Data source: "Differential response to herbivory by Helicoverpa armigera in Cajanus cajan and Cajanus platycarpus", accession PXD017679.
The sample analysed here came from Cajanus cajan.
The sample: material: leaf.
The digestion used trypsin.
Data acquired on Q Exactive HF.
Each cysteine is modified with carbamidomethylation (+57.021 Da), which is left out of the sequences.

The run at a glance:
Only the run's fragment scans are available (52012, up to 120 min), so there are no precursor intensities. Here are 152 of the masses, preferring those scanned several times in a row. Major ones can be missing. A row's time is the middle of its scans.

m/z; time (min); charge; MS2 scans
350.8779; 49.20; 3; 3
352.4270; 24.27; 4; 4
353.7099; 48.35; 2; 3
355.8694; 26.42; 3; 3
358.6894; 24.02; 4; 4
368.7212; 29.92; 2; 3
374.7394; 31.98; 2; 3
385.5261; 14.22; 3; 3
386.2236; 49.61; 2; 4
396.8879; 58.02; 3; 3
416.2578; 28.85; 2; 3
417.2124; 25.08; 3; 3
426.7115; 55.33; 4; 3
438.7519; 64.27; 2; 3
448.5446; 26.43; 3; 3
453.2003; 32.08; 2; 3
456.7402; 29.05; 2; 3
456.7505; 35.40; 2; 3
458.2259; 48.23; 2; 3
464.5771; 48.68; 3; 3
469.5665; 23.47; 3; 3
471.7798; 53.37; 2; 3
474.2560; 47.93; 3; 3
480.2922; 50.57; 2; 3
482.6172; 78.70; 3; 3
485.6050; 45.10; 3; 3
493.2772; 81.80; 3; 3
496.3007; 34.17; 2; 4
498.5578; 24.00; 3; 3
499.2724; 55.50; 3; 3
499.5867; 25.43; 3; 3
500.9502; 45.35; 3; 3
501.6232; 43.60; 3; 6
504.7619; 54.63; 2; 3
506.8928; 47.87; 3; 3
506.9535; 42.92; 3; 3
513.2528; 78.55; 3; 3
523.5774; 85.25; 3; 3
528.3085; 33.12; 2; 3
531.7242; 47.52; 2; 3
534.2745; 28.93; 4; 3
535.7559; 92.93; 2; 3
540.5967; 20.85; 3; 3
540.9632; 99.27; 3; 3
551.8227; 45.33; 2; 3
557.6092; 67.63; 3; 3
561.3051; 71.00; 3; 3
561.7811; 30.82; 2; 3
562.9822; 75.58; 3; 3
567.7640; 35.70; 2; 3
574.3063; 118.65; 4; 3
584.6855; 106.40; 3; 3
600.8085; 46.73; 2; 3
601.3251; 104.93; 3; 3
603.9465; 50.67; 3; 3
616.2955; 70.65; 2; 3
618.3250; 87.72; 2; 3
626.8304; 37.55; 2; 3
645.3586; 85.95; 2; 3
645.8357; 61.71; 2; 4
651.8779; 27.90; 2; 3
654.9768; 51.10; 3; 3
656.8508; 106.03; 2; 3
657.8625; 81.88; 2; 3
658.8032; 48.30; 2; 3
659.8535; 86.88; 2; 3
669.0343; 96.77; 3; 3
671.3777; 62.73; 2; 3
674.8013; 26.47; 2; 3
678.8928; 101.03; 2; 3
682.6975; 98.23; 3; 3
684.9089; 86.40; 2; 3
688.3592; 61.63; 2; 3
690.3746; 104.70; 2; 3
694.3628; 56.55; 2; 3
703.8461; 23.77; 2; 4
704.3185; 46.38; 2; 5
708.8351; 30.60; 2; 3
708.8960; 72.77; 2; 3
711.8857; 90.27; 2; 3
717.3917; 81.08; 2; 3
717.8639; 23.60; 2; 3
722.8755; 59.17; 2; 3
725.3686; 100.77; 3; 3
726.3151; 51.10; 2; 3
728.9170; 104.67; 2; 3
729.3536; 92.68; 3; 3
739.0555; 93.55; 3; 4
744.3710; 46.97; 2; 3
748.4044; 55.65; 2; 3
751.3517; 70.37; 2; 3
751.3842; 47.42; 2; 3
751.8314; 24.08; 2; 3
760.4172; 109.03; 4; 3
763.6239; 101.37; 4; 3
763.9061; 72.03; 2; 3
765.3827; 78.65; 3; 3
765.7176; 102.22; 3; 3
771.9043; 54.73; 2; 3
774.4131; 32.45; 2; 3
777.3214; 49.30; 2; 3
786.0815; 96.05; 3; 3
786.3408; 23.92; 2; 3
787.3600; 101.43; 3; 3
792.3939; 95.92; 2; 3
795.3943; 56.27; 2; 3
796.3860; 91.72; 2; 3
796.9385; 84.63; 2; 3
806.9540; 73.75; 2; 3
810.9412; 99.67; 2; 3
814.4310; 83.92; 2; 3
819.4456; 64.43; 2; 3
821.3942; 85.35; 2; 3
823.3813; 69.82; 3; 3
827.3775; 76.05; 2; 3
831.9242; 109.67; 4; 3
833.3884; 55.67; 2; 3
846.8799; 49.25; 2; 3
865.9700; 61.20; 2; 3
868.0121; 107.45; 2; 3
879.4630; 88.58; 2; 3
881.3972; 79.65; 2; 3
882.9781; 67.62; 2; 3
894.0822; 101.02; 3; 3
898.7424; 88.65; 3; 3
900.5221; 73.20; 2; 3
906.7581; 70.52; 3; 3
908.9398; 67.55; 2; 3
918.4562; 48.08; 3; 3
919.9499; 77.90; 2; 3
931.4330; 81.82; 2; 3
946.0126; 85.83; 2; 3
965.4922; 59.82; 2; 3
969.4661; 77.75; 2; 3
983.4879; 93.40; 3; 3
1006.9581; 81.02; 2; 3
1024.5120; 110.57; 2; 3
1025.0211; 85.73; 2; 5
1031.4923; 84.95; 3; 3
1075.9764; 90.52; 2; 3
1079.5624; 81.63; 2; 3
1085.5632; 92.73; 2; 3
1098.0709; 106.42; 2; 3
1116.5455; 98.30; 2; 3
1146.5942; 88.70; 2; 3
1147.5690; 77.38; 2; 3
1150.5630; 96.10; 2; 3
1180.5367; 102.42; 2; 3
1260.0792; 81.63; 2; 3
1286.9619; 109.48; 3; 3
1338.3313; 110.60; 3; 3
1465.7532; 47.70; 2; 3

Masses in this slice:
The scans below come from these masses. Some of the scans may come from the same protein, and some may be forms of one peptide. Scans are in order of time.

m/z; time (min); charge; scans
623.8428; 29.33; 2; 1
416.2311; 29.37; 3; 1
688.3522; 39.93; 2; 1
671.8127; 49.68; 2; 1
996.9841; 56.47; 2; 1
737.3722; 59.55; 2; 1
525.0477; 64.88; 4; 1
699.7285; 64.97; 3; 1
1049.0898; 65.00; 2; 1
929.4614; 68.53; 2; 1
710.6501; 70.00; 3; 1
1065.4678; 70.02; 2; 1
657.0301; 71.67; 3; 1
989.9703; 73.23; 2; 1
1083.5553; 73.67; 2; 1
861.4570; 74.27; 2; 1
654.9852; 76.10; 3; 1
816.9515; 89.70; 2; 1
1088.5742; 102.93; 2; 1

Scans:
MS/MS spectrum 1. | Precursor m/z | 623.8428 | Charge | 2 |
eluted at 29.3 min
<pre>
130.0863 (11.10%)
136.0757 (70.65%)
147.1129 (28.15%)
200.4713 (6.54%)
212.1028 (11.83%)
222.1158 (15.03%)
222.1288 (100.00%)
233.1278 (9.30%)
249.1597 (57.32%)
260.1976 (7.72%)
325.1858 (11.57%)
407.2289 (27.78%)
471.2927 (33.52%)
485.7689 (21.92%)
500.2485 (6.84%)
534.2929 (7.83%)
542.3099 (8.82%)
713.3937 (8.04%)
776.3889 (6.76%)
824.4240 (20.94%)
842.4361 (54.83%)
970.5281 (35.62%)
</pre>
Best candidate: YLKEQNPNIK, 99%
Peak labels: 136.0757 [Imm-Y], 249.1597 [a2], 842.4361 [y7], 970.5281 [y8], 471.2927 [y4], 147.1129 [y1], 485.7689 [y8^2], 824.4240 [y7-18], 212.1028 [int. NP], 325.1858 [int. PNI], 130.0863 [y1-17], 542.3099 [y9^2], 713.3937 [y6], 534.2929 [b4], 260.1976 [y2], 500.2485 [int. KEQN], 776.3889 [b6]

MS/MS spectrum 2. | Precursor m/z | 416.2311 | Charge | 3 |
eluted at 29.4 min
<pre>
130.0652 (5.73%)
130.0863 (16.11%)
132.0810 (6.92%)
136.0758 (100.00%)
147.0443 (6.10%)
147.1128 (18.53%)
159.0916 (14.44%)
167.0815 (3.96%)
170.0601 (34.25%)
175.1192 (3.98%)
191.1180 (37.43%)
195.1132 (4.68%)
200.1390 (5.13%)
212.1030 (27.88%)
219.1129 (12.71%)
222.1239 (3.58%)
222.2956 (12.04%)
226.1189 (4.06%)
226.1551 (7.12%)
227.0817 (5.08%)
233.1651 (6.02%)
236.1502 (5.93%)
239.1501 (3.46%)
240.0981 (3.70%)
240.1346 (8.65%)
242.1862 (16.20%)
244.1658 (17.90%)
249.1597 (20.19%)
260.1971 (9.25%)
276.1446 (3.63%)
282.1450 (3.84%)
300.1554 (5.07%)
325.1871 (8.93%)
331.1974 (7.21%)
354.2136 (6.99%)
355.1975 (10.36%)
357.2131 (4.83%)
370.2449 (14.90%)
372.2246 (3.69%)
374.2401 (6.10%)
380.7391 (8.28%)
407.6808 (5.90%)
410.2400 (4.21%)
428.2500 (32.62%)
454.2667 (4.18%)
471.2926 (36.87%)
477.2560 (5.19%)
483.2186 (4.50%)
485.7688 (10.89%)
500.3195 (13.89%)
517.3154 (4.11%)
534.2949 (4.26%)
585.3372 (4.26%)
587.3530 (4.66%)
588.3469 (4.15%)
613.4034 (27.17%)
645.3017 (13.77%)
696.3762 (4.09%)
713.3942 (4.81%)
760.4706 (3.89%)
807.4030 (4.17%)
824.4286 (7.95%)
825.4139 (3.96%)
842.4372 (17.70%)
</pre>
Same neutral mass as scan 1, at another charge and at about the same time. The peaks in common include scan 1's b4, y1, y2, y4, y6, y7 and y8^2.
Best candidate: YLKEQNPNIK, 99%
Peak labels: 136.0758 [Imm-Y], 471.2926 [y4], 249.1597 [a2], 147.1128 [y1], 842.4372 [y7], 242.1862 [y2-18], 130.0863 [y1-17], 485.7688 [y8^2], 260.1971 [y2], 325.1871 [int. PNI], 824.4286 [y7-18], 374.2401 [y3], 236.1502 [y4^2], 477.2560 [y8-17^2], 357.2131 [y3-17], 713.3942 [y6], 585.3372 [y5], 534.2949 [b4], 454.2667 [y4-17], 825.4139 [y7-17]
Another precursor seems to contribute: AFLKQPK [z=2] - 219.1129 [b2], 244.1658 [y2], 372.2246 [y3], 500.3195 [y4], 588.3469 [b5], 613.4034 [y5], 760.4706 [y6]

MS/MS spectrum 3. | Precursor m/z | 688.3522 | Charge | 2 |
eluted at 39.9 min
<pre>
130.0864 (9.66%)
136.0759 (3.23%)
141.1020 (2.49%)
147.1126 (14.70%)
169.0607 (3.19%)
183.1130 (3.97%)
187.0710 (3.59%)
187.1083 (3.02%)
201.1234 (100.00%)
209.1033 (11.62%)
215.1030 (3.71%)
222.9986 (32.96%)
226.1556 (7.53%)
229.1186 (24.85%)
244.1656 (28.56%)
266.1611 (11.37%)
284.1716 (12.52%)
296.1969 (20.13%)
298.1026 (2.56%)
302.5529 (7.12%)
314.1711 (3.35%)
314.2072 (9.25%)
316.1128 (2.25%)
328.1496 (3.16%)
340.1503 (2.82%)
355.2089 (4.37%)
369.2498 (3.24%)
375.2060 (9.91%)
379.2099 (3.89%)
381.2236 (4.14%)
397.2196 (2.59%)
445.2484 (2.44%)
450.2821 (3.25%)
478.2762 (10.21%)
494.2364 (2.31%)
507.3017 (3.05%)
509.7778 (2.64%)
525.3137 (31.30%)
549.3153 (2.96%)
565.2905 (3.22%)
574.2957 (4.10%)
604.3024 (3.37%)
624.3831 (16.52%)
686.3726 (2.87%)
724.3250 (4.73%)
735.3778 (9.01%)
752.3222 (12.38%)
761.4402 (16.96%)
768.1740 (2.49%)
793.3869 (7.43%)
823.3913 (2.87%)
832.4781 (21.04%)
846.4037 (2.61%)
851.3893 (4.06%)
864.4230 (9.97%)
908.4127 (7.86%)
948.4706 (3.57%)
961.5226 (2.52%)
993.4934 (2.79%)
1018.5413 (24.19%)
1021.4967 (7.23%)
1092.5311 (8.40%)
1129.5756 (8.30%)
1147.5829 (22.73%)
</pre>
Best candidate: not identified

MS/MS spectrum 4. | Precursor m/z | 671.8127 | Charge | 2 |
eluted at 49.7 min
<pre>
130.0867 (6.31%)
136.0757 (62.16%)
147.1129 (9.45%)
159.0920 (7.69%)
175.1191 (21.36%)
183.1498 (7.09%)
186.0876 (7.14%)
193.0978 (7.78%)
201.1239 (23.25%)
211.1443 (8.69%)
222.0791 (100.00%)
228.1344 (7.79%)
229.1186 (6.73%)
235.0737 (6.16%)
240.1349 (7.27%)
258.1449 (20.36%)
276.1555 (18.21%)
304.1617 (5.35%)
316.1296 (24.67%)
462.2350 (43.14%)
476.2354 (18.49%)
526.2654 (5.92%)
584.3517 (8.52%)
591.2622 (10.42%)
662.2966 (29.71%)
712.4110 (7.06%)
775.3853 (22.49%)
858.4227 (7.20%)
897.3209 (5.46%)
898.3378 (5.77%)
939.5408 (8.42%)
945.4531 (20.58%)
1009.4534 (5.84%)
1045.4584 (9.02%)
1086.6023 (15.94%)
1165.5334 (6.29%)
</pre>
Best candidate: IGYSM[Oxidation]IADAEEK, 99%
Peak labels: 136.0757 [Imm-Y], 662.2966 [y6], 775.3853 [y7], 945.4531 [y9-64], 258.1449 [y2-18], 476.2354 [y4], 276.1555 [y2], 591.2622 [y5], 147.1129 [y1], 858.4227 [y8-64], 130.0867 [y1-17], 1165.5334 [y11-64], 1009.4534 [y9]

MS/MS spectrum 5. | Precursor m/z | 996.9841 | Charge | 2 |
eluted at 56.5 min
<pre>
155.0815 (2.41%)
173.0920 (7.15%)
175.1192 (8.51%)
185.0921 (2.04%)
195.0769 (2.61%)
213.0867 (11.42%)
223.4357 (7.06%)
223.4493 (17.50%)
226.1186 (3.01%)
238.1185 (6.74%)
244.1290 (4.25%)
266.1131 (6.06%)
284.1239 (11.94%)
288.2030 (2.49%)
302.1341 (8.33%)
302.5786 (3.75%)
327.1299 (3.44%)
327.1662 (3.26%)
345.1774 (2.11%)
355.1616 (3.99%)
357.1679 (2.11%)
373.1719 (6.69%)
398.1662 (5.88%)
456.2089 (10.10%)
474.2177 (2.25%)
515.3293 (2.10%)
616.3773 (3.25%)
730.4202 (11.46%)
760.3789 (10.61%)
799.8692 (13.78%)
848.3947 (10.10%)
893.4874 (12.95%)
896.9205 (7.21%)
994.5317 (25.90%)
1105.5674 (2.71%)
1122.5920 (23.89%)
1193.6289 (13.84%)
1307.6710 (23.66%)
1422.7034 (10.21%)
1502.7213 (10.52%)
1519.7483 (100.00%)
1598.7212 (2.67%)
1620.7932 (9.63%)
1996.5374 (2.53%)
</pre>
Best candidate: ETAATPDNAQTYNTNLIR, 99%
Peak labels: 1519.7483 [y13], 994.5317 [y8], 1122.5920 [y9], 1307.6710 [y11], 1193.6289 [y10], 893.4874 [y7], 284.1239 [b3-18], 730.4202 [y6], 213.0867 [b2-18], 760.3789 [y13^2], 1502.7213 [y13-17], 1422.7034 [y12], 456.2089 [b5-18], 1620.7932 [y14], 175.1192 [y1], 302.1341 [b3], 173.0920 [int. TA], 373.1719 [b4], 398.1662 [int. PDNA], 244.1290 [int. TAA], 355.1616 [b4-18], 327.1299 [int. PDN], 616.3773 [y5], 226.1186 [int. TAA-18], 1105.5674 [y9-17], 288.2030 [y2], 155.0815 [int. TA-18], 474.2177 [b5], 345.1774 [a4], 515.3293 [y4]

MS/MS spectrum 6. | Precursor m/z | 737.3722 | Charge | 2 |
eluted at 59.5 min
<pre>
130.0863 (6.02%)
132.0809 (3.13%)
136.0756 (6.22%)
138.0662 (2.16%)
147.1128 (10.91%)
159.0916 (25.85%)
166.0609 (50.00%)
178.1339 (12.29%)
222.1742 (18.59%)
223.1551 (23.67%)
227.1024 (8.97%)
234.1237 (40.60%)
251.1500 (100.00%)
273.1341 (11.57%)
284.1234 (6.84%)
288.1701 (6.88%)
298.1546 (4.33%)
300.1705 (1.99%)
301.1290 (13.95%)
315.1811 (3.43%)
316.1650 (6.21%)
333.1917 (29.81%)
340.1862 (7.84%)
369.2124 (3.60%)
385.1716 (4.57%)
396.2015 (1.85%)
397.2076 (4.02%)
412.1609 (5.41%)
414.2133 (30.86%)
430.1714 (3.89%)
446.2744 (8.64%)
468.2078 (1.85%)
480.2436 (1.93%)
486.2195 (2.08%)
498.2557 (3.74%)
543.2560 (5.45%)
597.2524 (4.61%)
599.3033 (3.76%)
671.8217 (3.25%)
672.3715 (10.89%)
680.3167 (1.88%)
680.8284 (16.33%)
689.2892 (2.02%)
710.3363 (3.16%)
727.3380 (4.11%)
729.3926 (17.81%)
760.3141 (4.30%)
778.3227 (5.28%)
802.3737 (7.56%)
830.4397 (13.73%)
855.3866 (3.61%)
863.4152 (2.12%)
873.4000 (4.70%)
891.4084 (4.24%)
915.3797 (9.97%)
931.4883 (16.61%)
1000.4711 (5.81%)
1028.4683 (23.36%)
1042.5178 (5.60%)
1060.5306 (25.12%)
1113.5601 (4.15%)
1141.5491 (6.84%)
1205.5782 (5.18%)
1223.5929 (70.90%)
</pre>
Best candidate: IHYETTGPEIWK, 99%
Peak labels: 251.1500 [b2], 1223.5929 [y10], 414.2133 [b3], 333.1917 [y2], 159.0916 [Imm-W], 1060.5306 [y9], 223.1551 [a2], 1028.4683 [b9], 729.3926 [y6], 931.4883 [y8], 680.8284 [y11^2], 301.1290 [int. HY], 830.4397 [y7], 273.1341 [int. HY-28], 147.1128 [y1], 672.3715 [y5], 227.1024 [int. PE], 446.2744 [y3], 340.1862 [int. PEI], 802.3737 [b7], 284.1234 [int. GPE], 1141.5491 [b10], 136.0756 [Imm-Y], 316.1650 [y2-17], 130.0863 [y1-17], 1000.4711 [a9], 1042.5178 [y9-18], 543.2560 [b4], 412.1609 [int. HYE-18], 1205.5782 [y10-18], 385.1716 [int. TGPE], 1113.5601 [a10], 727.3380 [b6-18], 397.2076 [int. GPEI], 430.1714 [int. HYE], 315.1811 [y2-18], 671.8217 [y11-18^2], 300.1705 [int. IW], 396.2015 [b3-18]

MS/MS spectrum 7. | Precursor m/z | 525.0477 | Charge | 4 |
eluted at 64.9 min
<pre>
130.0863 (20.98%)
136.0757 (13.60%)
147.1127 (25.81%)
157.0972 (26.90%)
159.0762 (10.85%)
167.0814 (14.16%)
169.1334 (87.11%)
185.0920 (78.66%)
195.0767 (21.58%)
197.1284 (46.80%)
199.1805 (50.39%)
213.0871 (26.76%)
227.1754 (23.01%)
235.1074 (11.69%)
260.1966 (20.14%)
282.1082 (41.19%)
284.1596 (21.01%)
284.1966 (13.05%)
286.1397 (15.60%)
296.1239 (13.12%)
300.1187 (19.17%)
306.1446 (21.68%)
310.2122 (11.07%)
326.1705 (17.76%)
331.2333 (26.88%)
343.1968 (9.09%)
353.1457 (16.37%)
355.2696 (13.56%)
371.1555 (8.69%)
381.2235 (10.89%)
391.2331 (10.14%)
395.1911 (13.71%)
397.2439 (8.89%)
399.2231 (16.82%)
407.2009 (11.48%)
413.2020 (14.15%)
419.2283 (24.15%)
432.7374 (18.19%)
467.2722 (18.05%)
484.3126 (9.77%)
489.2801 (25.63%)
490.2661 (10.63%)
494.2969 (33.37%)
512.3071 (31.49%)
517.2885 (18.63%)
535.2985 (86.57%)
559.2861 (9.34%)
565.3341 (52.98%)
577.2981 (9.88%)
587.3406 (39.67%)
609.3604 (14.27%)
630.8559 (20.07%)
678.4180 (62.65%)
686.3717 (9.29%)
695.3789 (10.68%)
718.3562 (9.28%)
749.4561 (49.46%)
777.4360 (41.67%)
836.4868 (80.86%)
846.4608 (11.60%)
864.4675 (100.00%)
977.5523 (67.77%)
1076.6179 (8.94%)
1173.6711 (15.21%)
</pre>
Best candidate: LIGVEPVESPVLSGGKPGPHK, 99%
Peak labels: 864.4675 [y9], 535.2985 [y5], 977.5523 [y10], 199.1805 [a2], 777.4360 [y8], 587.3406 [y12^2], 494.2969 [b5-18], 512.3071 [b5], 147.1127 [y1], 489.2801 [y10^2], 227.1754 [b2], 284.1596 [int. SPV], 130.0863 [y1-17], 630.8559 [y13^2], 432.7374 [y9^2], 326.1705 [int. VEP], 399.2231 [int. IGVE], 286.1397 [int. GVE], 1173.6711 [y12], 609.3604 [b6], 413.2020 [int. PVES], 284.1966 [b3], 846.4608 [y9-18], 310.2122 [int. PVL], 381.2235 [y3], 695.3789 [y14^2], 484.3126 [a5], 686.3717 [y14-18^2], 1076.6179 [y11], 397.2439 [int. SPVL]

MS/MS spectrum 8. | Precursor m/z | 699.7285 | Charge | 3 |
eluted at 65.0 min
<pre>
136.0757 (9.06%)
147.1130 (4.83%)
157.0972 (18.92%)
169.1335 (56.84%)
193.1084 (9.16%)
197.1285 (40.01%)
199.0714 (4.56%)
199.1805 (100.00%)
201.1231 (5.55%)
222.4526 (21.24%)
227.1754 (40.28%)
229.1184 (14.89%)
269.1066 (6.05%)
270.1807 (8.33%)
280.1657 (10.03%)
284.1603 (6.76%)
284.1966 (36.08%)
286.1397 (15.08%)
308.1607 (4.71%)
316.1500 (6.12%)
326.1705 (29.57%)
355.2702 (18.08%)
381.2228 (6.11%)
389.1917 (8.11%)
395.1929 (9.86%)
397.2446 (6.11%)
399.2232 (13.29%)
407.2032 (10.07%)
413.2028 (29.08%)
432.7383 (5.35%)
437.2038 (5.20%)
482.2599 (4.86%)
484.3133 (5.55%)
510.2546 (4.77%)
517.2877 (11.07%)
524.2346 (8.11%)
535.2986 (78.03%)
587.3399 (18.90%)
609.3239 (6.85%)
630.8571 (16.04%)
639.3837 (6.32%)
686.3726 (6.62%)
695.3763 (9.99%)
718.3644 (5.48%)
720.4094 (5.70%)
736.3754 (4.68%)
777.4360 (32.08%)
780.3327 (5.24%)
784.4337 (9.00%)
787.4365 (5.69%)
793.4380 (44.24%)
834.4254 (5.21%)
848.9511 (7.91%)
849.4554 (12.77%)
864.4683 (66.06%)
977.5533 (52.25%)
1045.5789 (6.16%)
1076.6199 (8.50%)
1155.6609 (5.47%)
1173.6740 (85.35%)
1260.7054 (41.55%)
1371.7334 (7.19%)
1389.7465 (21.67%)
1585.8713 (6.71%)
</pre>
The same neutral mass as scan 7, at another charge and at about the same time. Recurring here: scan 7's y9, y9^2, y10, y11, y12, y12^2, y13^2 and y14^2.
Best candidate: LIGVEPVESPVLSGGKPGPHK, 99%
Peak labels: 199.1805 [a2], 1173.6740 [y12], 535.2986 [y5], 864.4683 [y9], 169.1335 [int. PV-28], 977.5533 [y10], 793.4380 [y16^2], 1260.7054 [y13], 227.1754 [b2], 197.1285 [int. PV], 284.1966 [b3], 777.4360 [y8], 326.1705 [int. VEP], 413.2028 [int. PVES], 1389.7465 [y14], 157.0972 [int. GV], 587.3399 [y12^2], 630.8571 [y13^2], 286.1397 [int. GVE], 229.1184 [int. VE], 399.2232 [int. IGVE], 849.4554 [y17-18^2 13C], 695.3763 [y14^2], 784.4337 [y16-18^2], 1076.6199 [y11], 270.1807 [int. IGV], 389.1917 [int. PGPH], 848.9511 [y17-18^2], 1371.7334 [y14-18], 609.3239 [int. PVESPV], 284.1603 [int. SPV], 1585.8713 [y16], 686.3726 [y14-18^2], 316.1500 [int. VES], 381.2228 [y3], 397.2446 [int. SPVL], 720.4094 [y7], 201.1231 [int. LS], 1155.6609 [y12-18], 432.7383 [y9^2], 147.1130 [y1], 510.2546 [int. PVESP], 308.1607 [int. VEP-18]

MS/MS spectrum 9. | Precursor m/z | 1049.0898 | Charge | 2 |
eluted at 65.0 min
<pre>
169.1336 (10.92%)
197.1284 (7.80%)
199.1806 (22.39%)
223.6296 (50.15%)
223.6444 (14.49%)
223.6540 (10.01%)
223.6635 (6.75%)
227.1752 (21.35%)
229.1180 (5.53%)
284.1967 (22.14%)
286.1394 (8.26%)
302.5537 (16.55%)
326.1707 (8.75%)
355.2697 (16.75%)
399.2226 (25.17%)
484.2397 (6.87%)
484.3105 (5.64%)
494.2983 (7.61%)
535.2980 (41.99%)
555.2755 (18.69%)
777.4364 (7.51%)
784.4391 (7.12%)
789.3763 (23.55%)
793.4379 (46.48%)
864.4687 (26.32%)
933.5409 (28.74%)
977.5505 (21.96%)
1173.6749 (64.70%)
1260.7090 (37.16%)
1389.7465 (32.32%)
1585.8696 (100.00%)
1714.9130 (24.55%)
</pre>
The same neutral mass as scan 8, in a different charge state and at about the same time. The peaks in common include that scan's y8, y9, y10, y12, y13, y14, y16 and y16^2.
Best candidate: LIGVEPVESPVLSGGKPGPHK, 99%
Peak labels: 1585.8696 [y16], 1173.6749 [y12], 793.4379 [y16^2], 535.2980 [y5], 1260.7090 [y13], 1389.7465 [y14], 864.4687 [y9], 399.2226 [int. IGVE], 1714.9130 [y17], 199.1806 [a2], 284.1967 [b3], 977.5505 [y10], 227.1752 [b2], 169.1336 [int. PV-28], 326.1707 [int. VEP], 286.1394 [int. GVE], 197.1284 [int. PV], 494.2983 [b5-18], 777.4364 [y8], 784.4391 [y16-18^2], 229.1180 [int. VE]

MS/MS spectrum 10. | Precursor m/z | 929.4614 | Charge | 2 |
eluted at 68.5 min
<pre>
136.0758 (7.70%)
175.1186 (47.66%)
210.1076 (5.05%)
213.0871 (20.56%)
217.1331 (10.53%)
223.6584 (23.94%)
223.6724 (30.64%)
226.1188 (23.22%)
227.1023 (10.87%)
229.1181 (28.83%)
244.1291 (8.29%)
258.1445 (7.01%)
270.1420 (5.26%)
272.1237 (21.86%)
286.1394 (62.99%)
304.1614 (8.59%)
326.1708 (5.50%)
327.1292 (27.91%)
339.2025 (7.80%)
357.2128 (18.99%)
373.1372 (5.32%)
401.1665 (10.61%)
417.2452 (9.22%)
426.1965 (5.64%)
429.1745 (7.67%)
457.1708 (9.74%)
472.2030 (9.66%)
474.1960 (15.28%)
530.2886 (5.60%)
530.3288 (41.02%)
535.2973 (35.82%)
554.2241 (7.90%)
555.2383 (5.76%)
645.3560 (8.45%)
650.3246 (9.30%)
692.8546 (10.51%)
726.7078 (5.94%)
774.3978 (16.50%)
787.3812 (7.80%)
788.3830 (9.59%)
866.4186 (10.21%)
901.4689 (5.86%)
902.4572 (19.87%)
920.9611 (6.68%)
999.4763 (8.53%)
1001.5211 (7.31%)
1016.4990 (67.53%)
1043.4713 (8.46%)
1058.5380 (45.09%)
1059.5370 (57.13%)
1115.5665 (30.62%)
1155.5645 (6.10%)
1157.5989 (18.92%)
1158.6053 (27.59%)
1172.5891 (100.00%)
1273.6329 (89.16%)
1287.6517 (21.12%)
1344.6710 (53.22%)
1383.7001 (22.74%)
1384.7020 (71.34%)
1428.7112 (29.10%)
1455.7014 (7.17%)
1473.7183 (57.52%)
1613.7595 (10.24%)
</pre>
Best candidate: IDGVEATGVNQEDLLER, 99%
Peak labels: 1172.5891 [y10], 1273.6329 [y11], 1016.4990 [y8], 286.1394 [b3], 1473.7183 [y13], 1344.6710 [y12], 175.1186 [y1], 530.3288 [y4], 1115.5665 [y9], 229.1181 [b2], 272.1237 [int. DGV], 902.4572 [y7], 774.3978 [y6], 401.1665 [int. DGVE], 417.2452 [y3], 304.1614 [y2], 999.4763 [y8-17], 645.3560 [y5], 1455.7014 [y13-18], 258.1445 [a3], 1155.5645 [y10-17], 373.1372 [int. QED]

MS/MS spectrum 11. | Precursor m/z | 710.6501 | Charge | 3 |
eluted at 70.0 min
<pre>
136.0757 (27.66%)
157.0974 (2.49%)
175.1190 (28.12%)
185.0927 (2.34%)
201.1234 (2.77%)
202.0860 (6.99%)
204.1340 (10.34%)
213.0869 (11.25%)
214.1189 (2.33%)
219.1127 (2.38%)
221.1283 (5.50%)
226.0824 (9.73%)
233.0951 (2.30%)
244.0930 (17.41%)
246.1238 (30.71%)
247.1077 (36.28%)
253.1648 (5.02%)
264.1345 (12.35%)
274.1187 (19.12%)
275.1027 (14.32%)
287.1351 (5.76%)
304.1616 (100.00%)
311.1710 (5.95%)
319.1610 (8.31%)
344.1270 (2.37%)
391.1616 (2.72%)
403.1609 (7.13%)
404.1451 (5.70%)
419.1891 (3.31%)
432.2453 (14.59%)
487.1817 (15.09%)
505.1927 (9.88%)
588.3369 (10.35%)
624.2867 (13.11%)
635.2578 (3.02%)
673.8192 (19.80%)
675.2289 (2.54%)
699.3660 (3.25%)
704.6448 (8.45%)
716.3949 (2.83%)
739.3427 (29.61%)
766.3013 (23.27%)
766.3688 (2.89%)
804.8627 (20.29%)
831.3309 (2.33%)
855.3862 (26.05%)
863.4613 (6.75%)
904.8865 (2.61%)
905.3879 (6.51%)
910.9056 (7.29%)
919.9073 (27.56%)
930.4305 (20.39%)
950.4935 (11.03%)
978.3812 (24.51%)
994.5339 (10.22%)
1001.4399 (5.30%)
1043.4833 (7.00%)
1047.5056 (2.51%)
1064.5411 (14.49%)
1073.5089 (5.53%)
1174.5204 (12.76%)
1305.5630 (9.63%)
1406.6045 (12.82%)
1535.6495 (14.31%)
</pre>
Best candidate: QYETMMVLRPDMSEDER, 99%
Peak labels: 304.1616 [y2], 739.3427 [y12^2], 175.1190 [y1], 136.0757 [Imm-Y], 919.9073 [y15^2], 855.3862 [y14^2], 978.3812 [y8], 766.3013 [y6], 804.8627 [y13^2], 673.8192 [y11^2], 274.1187 [b2-18], 275.1027 [b2-17], 624.2867 [y10^2], 264.1345 [a2], 213.0869 [int. PD], 505.1927 [b4-17], 704.6448 [prec-18^3], 910.9056 [y15-18^2], 403.1609 [b3-18], 287.1351 [y2-17], 404.1451 [b3-17], 1001.4399 [y16^2], 419.1891 [y3], 635.2578 [y5], 904.8865 [b15-18^2], 675.2289 [int. PDMSED], 344.1270 [int. PDM], 185.0927 [int. PD-28], 233.0951 [int. TM]
Another precursor seems to contribute: ENINSFQGVLDGK [z=2] - 204.1340 [y2], 244.0930 [b2], 319.1610 [y3], 432.2453 [y4], 588.3369 [y6], 716.3949 [y7], 863.4613 [y8], 950.4935 [y9], 1064.5411 [y10]

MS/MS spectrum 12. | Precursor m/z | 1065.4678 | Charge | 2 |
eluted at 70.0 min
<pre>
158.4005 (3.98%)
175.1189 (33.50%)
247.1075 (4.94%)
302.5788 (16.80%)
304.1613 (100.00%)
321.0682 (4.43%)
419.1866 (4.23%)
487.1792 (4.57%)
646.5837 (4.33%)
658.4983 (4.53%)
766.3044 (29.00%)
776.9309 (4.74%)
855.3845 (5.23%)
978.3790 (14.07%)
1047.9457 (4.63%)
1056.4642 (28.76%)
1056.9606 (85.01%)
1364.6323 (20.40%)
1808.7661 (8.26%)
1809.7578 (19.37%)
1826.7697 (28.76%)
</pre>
Same neutral mass as scan 11, in a different charge state and at about the same time. Shared peaks include that scan's y1, y2, y3, y6, y8 and y14^2.
Best candidate: QYETMMVLRPDMSEDER, 90%
Peak labels: 304.1613 [y2], 1056.9606 [prec-17^2], 175.1189 [y1], 766.3044 [y6], 1056.4642 [prec-18^2], 1826.7697 [b15], 1364.6323 [b11], 1809.7578 [b15-17], 978.3790 [y8], 1808.7661 [b15-18], 855.3845 [y14^2], 419.1866 [y3]

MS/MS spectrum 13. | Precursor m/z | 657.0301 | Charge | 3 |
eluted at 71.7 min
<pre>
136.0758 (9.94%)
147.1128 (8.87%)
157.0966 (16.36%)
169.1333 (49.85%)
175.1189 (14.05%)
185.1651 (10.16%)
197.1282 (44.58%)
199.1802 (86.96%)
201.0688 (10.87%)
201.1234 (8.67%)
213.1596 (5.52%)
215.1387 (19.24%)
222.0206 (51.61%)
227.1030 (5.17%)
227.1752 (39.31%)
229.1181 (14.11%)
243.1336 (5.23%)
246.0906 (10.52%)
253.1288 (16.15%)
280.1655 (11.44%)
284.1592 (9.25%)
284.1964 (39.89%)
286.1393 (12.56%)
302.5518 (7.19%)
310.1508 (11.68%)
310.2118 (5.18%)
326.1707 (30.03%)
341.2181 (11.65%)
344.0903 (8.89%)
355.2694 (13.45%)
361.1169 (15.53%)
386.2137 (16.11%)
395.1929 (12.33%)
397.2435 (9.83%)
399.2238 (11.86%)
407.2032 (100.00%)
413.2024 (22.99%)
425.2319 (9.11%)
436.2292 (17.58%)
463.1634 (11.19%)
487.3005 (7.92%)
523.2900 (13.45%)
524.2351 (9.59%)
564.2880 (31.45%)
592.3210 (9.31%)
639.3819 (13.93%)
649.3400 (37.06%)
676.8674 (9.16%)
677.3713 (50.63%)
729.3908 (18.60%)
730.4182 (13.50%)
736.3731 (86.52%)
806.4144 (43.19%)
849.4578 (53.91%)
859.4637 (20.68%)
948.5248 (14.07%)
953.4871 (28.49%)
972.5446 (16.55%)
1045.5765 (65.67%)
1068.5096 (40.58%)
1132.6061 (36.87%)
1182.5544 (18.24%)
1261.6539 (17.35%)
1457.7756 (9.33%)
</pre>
Against scan 7, the neutral mass is about 128.09 Da lighter. Recurring here: that scan's b2 and b3. Moved by the same mass: that scan's y3 to 253.1288 (y2 here), y5 to 407.2032 (y4 here), y8 to 649.3400 (y7 here), y9 to 736.3731 (y8 here), y10 to 849.4578 (y9 here).
Best candidate: LIGVEPVESPVLSGGKPGPH, 99%
Peak labels: 407.2032 [y4], 199.1802 [a2], 736.3731 [y8], 1045.5765 [y11], 849.4578 [y9], 169.1333 [int. PV-28], 197.1282 [int. PV], 284.1964 [b3], 227.1752 [b2], 649.3400 [y7], 1132.6061 [y12], 326.1707 [int. VEP], 413.2024 [int. PVES], 729.3908 [y15^2], 1261.6539 [y13], 157.0966 [int. GV], 253.1288 [y2], 229.1181 [int. VE], 948.5248 [y10], 523.2900 [y11^2], 286.1393 [int. GVE], 399.2238 [int. IGVE], 310.1508 [y3], 185.1651 [int. VL-28], 397.2435 [int. SPVL], 1457.7756 [y15], 592.3210 [y6], 284.1592 [int. SPV], 425.2319 [y9^2], 201.1234 [int. LS], 213.1596 [int. VL], 310.2118 [int. PVL], 227.1030 [int. EP]

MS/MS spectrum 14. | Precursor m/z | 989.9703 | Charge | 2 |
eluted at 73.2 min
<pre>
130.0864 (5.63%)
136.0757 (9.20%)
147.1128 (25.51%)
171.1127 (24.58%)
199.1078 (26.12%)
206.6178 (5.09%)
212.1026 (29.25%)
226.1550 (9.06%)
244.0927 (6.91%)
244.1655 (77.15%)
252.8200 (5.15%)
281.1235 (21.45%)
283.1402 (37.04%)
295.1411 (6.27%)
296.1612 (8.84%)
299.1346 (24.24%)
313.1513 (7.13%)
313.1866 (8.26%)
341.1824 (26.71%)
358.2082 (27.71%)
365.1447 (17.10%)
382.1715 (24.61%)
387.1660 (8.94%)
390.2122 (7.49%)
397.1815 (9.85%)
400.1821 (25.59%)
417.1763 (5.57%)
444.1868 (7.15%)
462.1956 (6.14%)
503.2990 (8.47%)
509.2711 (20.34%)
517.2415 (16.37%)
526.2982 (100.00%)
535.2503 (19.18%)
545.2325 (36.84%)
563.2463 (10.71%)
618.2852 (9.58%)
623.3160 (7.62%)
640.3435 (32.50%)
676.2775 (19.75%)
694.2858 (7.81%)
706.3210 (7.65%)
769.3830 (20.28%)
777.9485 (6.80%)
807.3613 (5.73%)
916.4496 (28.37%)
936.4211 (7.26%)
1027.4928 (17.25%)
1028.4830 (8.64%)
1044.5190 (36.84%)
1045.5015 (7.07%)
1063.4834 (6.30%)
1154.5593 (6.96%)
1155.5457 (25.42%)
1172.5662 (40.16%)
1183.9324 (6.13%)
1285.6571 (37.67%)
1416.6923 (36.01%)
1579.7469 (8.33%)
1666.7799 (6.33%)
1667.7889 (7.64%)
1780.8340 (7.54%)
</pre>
Best candidate: TPNAYM[Oxidation]LQQFENPANPK, 90%; else TP[Oxidation]NAYMLQQFENPANPK, 5%
Localization is not certain.
Peak labels (top candidate): 526.2982 [y5], 244.1655 [y2], 1172.5662 [y10], 1285.6571 [y11], 283.1402 [int. PNA], 1044.5190 [y9], 640.3435 [y6], 212.1026 [int. PN], 916.4496 [y8], 358.2082 [y3], 341.1824 [y3-17], 199.1078 [b2], 147.1128 [y1], 1155.5457 [y10-17], 171.1127 [a2], 509.2711 [y5-17], 769.3830 [y7], 676.2775 [b6-18], 1027.4928 [y9-17], 517.2415 [int. M[Oxidation]LQQ], 397.1815 [int. NPAN], 136.0757 [Imm-Y], 226.1550 [y2-18], 694.2858 [b6], 706.3210 [int. PNAYM[Oxidation]L], 1667.7889 [y14 13C], 623.3160 [y6-17], 1780.8340 [y15], 313.1513 [b3], 1154.5593 [y10-18], 244.0927 [int. EN], 1666.7799 [y14], 1063.4834 [b9], 295.1411 [b3-18], 807.3613 [b7], 130.0864 [y1-17]

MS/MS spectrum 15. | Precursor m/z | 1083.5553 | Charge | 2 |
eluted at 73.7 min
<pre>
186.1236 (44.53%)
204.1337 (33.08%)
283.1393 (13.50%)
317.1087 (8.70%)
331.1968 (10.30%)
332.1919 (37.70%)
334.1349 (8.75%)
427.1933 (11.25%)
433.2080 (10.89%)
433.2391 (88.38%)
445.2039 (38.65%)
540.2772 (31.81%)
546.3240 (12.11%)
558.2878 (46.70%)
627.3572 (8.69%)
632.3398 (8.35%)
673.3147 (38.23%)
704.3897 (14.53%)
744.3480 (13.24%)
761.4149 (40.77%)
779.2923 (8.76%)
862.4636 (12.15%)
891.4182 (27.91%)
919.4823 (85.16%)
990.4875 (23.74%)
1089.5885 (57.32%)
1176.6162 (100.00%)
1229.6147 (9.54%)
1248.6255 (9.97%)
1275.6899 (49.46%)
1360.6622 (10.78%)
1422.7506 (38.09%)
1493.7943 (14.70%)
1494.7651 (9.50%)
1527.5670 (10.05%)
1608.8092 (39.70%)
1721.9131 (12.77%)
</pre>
Best candidate: GSDGKIDAFVSGIGTGGTITGAGK, 99%
Peak labels: 1176.6162 [y14], 433.2391 [y5], 919.4823 [y11], 1089.5885 [y13], 1275.6899 [y15], 558.2878 [b6], 186.1236 [y2-18], 761.4149 [y9], 1608.8092 [y18], 445.2039 [b5], 673.3147 [b7], 1422.7506 [y16], 332.1919 [y4], 204.1337 [y2], 540.2772 [b6-18], 891.4182 [b9], 990.4875 [b10], 1493.7943 [y17], 704.3897 [y8], 744.3480 [b8], 1721.9131 [y19], 862.4636 [y10], 546.3240 [y6], 427.1933 [b5-18], 433.2080 [int. DAFV], 1229.6147 [b13-18], 317.1087 [b4]

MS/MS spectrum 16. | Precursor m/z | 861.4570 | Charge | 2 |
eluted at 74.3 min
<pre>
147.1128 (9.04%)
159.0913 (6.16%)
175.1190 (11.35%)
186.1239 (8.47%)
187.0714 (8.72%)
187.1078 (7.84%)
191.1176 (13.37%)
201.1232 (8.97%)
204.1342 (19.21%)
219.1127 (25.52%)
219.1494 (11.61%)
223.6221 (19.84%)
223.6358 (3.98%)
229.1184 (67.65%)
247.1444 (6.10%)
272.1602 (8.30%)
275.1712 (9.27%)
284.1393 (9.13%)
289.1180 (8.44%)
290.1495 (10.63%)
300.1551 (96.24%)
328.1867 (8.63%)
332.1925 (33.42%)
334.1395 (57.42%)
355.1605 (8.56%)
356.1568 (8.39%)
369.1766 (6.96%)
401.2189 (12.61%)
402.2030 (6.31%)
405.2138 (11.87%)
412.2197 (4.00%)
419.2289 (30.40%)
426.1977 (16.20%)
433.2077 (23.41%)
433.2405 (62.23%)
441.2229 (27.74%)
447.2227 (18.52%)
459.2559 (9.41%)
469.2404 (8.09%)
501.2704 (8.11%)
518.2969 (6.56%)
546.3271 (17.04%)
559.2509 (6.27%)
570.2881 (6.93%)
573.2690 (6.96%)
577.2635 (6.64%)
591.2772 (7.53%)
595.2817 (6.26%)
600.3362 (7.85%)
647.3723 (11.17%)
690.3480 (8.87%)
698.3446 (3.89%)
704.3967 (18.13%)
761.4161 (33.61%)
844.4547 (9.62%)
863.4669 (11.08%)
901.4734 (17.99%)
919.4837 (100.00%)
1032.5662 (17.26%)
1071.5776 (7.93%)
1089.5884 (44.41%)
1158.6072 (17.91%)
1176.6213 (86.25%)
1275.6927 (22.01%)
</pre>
Compared with scan 15, the neutral mass is about 444.20 Da lighter. Recurring here: that scan's y5, y6, y8, y9, y11, y13, y14 and y15. Shifted by that mass: scan 15's b7 to 229.1184 (b2 here), b8 to 300.1551 (b3 here), b9 to 447.2227 (b4 here).
Best candidate: IDAFVSGIGTGGTITGAGK, 99%
Peak labels: 919.4837 [y11], 300.1551 [b3], 1176.6213 [y14], 229.1184 [b2], 433.2405 [y5], 334.1395 [int. DAF], 1089.5884 [y13], 761.4161 [y9], 332.1925 [y4], 419.2289 [a4], 219.1127 [int. AF], 433.2077 [int. DAFV], 1275.6927 [y15], 204.1342 [y2], 447.2227 [b4], 704.3967 [y8], 901.4734 [y11-18], 1158.6072 [y14-18], 1032.5662 [y12], 546.3271 [y6], 191.1176 [int. AF-28], 405.2138 [int. AFVS], 219.1494 [int. FV-28], 647.3723 [y7], 844.4547 [y10-18], 275.1712 [y3], 147.1128 [y1], 201.1232 [a2], 690.3480 [b7], 187.0714 [int. DA], 186.1239 [y2-18], 272.1602 [a3], 1071.5776 [y13-18], 187.1078 [y2-17], 247.1444 [int. FV]

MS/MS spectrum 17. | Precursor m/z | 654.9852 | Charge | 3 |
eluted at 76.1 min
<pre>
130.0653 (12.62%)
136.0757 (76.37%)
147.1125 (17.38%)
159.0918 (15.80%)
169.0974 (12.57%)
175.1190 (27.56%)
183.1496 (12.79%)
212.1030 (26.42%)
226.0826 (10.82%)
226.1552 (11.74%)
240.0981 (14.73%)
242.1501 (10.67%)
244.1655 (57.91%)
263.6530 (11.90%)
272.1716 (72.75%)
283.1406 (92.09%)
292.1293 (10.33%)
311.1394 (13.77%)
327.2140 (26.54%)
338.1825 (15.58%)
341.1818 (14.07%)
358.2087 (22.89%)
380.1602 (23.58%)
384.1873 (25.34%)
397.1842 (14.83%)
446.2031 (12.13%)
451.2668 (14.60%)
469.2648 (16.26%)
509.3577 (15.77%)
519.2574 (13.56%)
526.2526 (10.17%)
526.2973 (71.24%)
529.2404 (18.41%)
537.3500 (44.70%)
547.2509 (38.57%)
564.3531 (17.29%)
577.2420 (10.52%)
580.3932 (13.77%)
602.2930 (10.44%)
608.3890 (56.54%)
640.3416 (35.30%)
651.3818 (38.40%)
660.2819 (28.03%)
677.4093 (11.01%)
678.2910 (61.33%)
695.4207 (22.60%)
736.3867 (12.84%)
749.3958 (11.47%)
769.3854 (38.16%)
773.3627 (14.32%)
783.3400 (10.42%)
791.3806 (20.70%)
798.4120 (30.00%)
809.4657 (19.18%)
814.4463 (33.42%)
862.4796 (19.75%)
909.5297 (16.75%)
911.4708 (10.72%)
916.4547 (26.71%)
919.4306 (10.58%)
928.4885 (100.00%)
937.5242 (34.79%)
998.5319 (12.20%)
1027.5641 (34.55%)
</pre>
Against scan 14, the neutral mass is about 15.99 Da lighter. Shared peaks include scan 14's y1, y2, y3, y5, y6, y7 and y8. Moved by the same mass: that scan's b6 to 678.2910, b7 to 791.3806.
Best candidate: TPNAYMLQQFENPANPK, 99%
Peak labels: 283.1406 [int. PNA], 136.0757 [Imm-Y], 526.2973 [y5], 678.2910 [b6], 244.1655 [y2], 547.2509 [b5], 769.3854 [y7], 640.3416 [y6], 660.2819 [b6-18], 916.4547 [y8], 384.1873 [b4], 358.2087 [y3], 791.3806 [b7], 529.2404 [b5-18], 147.1125 [y1], 397.1842 [int. NPAN], 773.3627 [b7-18], 341.1818 [y3-17], 519.2574 [a5], 446.2031 [int. PNAY], 263.6530 [y5^2], 226.1552 [y2-18], 919.4306 [b8], 577.2420 [int. PNAYM]

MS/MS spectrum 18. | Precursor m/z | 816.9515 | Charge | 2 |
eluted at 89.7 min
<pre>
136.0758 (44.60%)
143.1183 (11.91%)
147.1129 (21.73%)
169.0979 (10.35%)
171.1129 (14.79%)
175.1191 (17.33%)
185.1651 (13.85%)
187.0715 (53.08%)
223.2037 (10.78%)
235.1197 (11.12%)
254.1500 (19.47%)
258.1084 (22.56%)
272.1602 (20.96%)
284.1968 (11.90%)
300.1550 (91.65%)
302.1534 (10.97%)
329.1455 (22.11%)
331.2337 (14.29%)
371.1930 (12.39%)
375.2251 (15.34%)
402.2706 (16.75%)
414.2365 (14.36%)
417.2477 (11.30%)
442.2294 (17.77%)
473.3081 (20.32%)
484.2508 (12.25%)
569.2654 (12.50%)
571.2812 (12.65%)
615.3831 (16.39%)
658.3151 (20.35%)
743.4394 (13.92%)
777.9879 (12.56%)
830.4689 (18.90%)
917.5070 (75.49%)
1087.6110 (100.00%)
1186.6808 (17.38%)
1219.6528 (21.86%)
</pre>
Best candidate: EGLFVGISSGAAAAAAIK, 99%
Peak labels: 1087.6110 [y13], 300.1550 [b3], 917.5070 [y11], 187.0715 [b2], 147.1129 [y1], 272.1602 [a3], 473.3081 [y5], 830.4689 [y10], 1186.6808 [y14], 402.2706 [y4], 615.3831 [y7], 171.1129 [int. GL], 331.2337 [y3], 743.4394 [y9], 143.1183 [int. GL-28], 417.2477 [int. GLFV]

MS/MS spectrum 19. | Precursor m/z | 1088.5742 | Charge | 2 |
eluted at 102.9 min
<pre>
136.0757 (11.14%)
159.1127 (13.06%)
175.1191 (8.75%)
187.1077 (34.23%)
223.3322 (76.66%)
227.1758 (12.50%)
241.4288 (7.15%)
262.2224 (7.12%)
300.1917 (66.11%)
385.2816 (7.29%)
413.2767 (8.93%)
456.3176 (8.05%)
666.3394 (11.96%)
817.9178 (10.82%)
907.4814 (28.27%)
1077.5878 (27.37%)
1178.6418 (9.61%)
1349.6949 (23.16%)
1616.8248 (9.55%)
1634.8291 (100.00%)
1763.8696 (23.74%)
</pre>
Best candidate: SVLIEPTSGNTGIGLAFMAAAR, 90%
Peak labels: 1634.8291 [y17], 300.1917 [b3], 187.1077 [b2], 907.4814 [y9], 1077.5878 [y11], 1763.8696 [y18], 1349.6949 [y14], 159.1127 [a2], 227.1758 [int. LI], 666.3394 [y6], 817.9178 [y17^2], 1178.6418 [y12], 1616.8248 [y17-18], 413.2767 [b4], 175.1191 [y1], 385.2816 [a4]

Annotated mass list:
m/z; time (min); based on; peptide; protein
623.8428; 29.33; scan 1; YLKEQNPNIK; Cysteine synthase (A0A151T450)
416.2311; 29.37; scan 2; YLKEQNPNIK; Cysteine synthase (A0A151T450)
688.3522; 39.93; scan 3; unknown; -
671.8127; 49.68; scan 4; IGYSM[Oxidation]IADAEEK; Cysteine synthase (A0A151T450)
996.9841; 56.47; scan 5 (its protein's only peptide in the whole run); ETAATPDNAQTYNTNLIR; glucan endo-1,3-beta-D-glucosidase (A0A151TKC7) (rests on one peptide)
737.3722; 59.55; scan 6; IHYETTGPEIWK; Cysteine synthase (A0A151T450)
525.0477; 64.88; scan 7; LIGVEPVESPVLSGGKPGPHK; Cysteine synthase (A0A151T450)
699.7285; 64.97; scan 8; LIGVEPVESPVLSGGKPGPHK; Cysteine synthase (A0A151T450)
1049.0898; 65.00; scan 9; LIGVEPVESPVLSGGKPGPHK; Cysteine synthase (A0A151T450)
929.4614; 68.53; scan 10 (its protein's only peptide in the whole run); IDGVEATGVNQEDLLER; Protein KIAA0664 isogeny family (A0A151SID8) (rests on one peptide)
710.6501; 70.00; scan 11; QYETMMVLRPDMSEDER; 30S ribosomal protein S6 alpha, chloroplastic (A0A151RIC1)
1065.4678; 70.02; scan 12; QYETMMVLRPDMSEDER; 30S ribosomal protein S6 alpha, chloroplastic (A0A151RIC1)
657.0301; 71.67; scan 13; LIGVEPVESPVLSGGKPGPH; Cysteine synthase (A0A151T450)
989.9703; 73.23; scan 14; TPNAYM[Oxidation]LQQFENPANPK (site uncertain); Cysteine synthase (A0A151T450)
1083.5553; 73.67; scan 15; GSDGKIDAFVSGIGTGGTITGAGK; Cysteine synthase (A0A151T450)
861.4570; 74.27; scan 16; IDAFVSGIGTGGTITGAGK; Cysteine synthase (A0A151T450)
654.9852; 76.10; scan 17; TPNAYMLQQFENPANPK; Cysteine synthase (A0A151T450)
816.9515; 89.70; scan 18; EGLFVGISSGAAAAAAIK; Cysteine synthase (A0A151T450)
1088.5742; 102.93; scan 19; SVLIEPTSGNTGIGLAFMAAAR; Cysteine synthase (A0A151T450)

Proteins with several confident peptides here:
- Scans 1, 2, 4, 6, 7, 8, 9, 13, 14, 15, 16, 17, 18 and 19: 10 peptides of Cysteine synthase (KK1_016302, A0A151T450). These scans cover residues 52-63, 71-92, 142-225 and 265-282 of its 325 residues.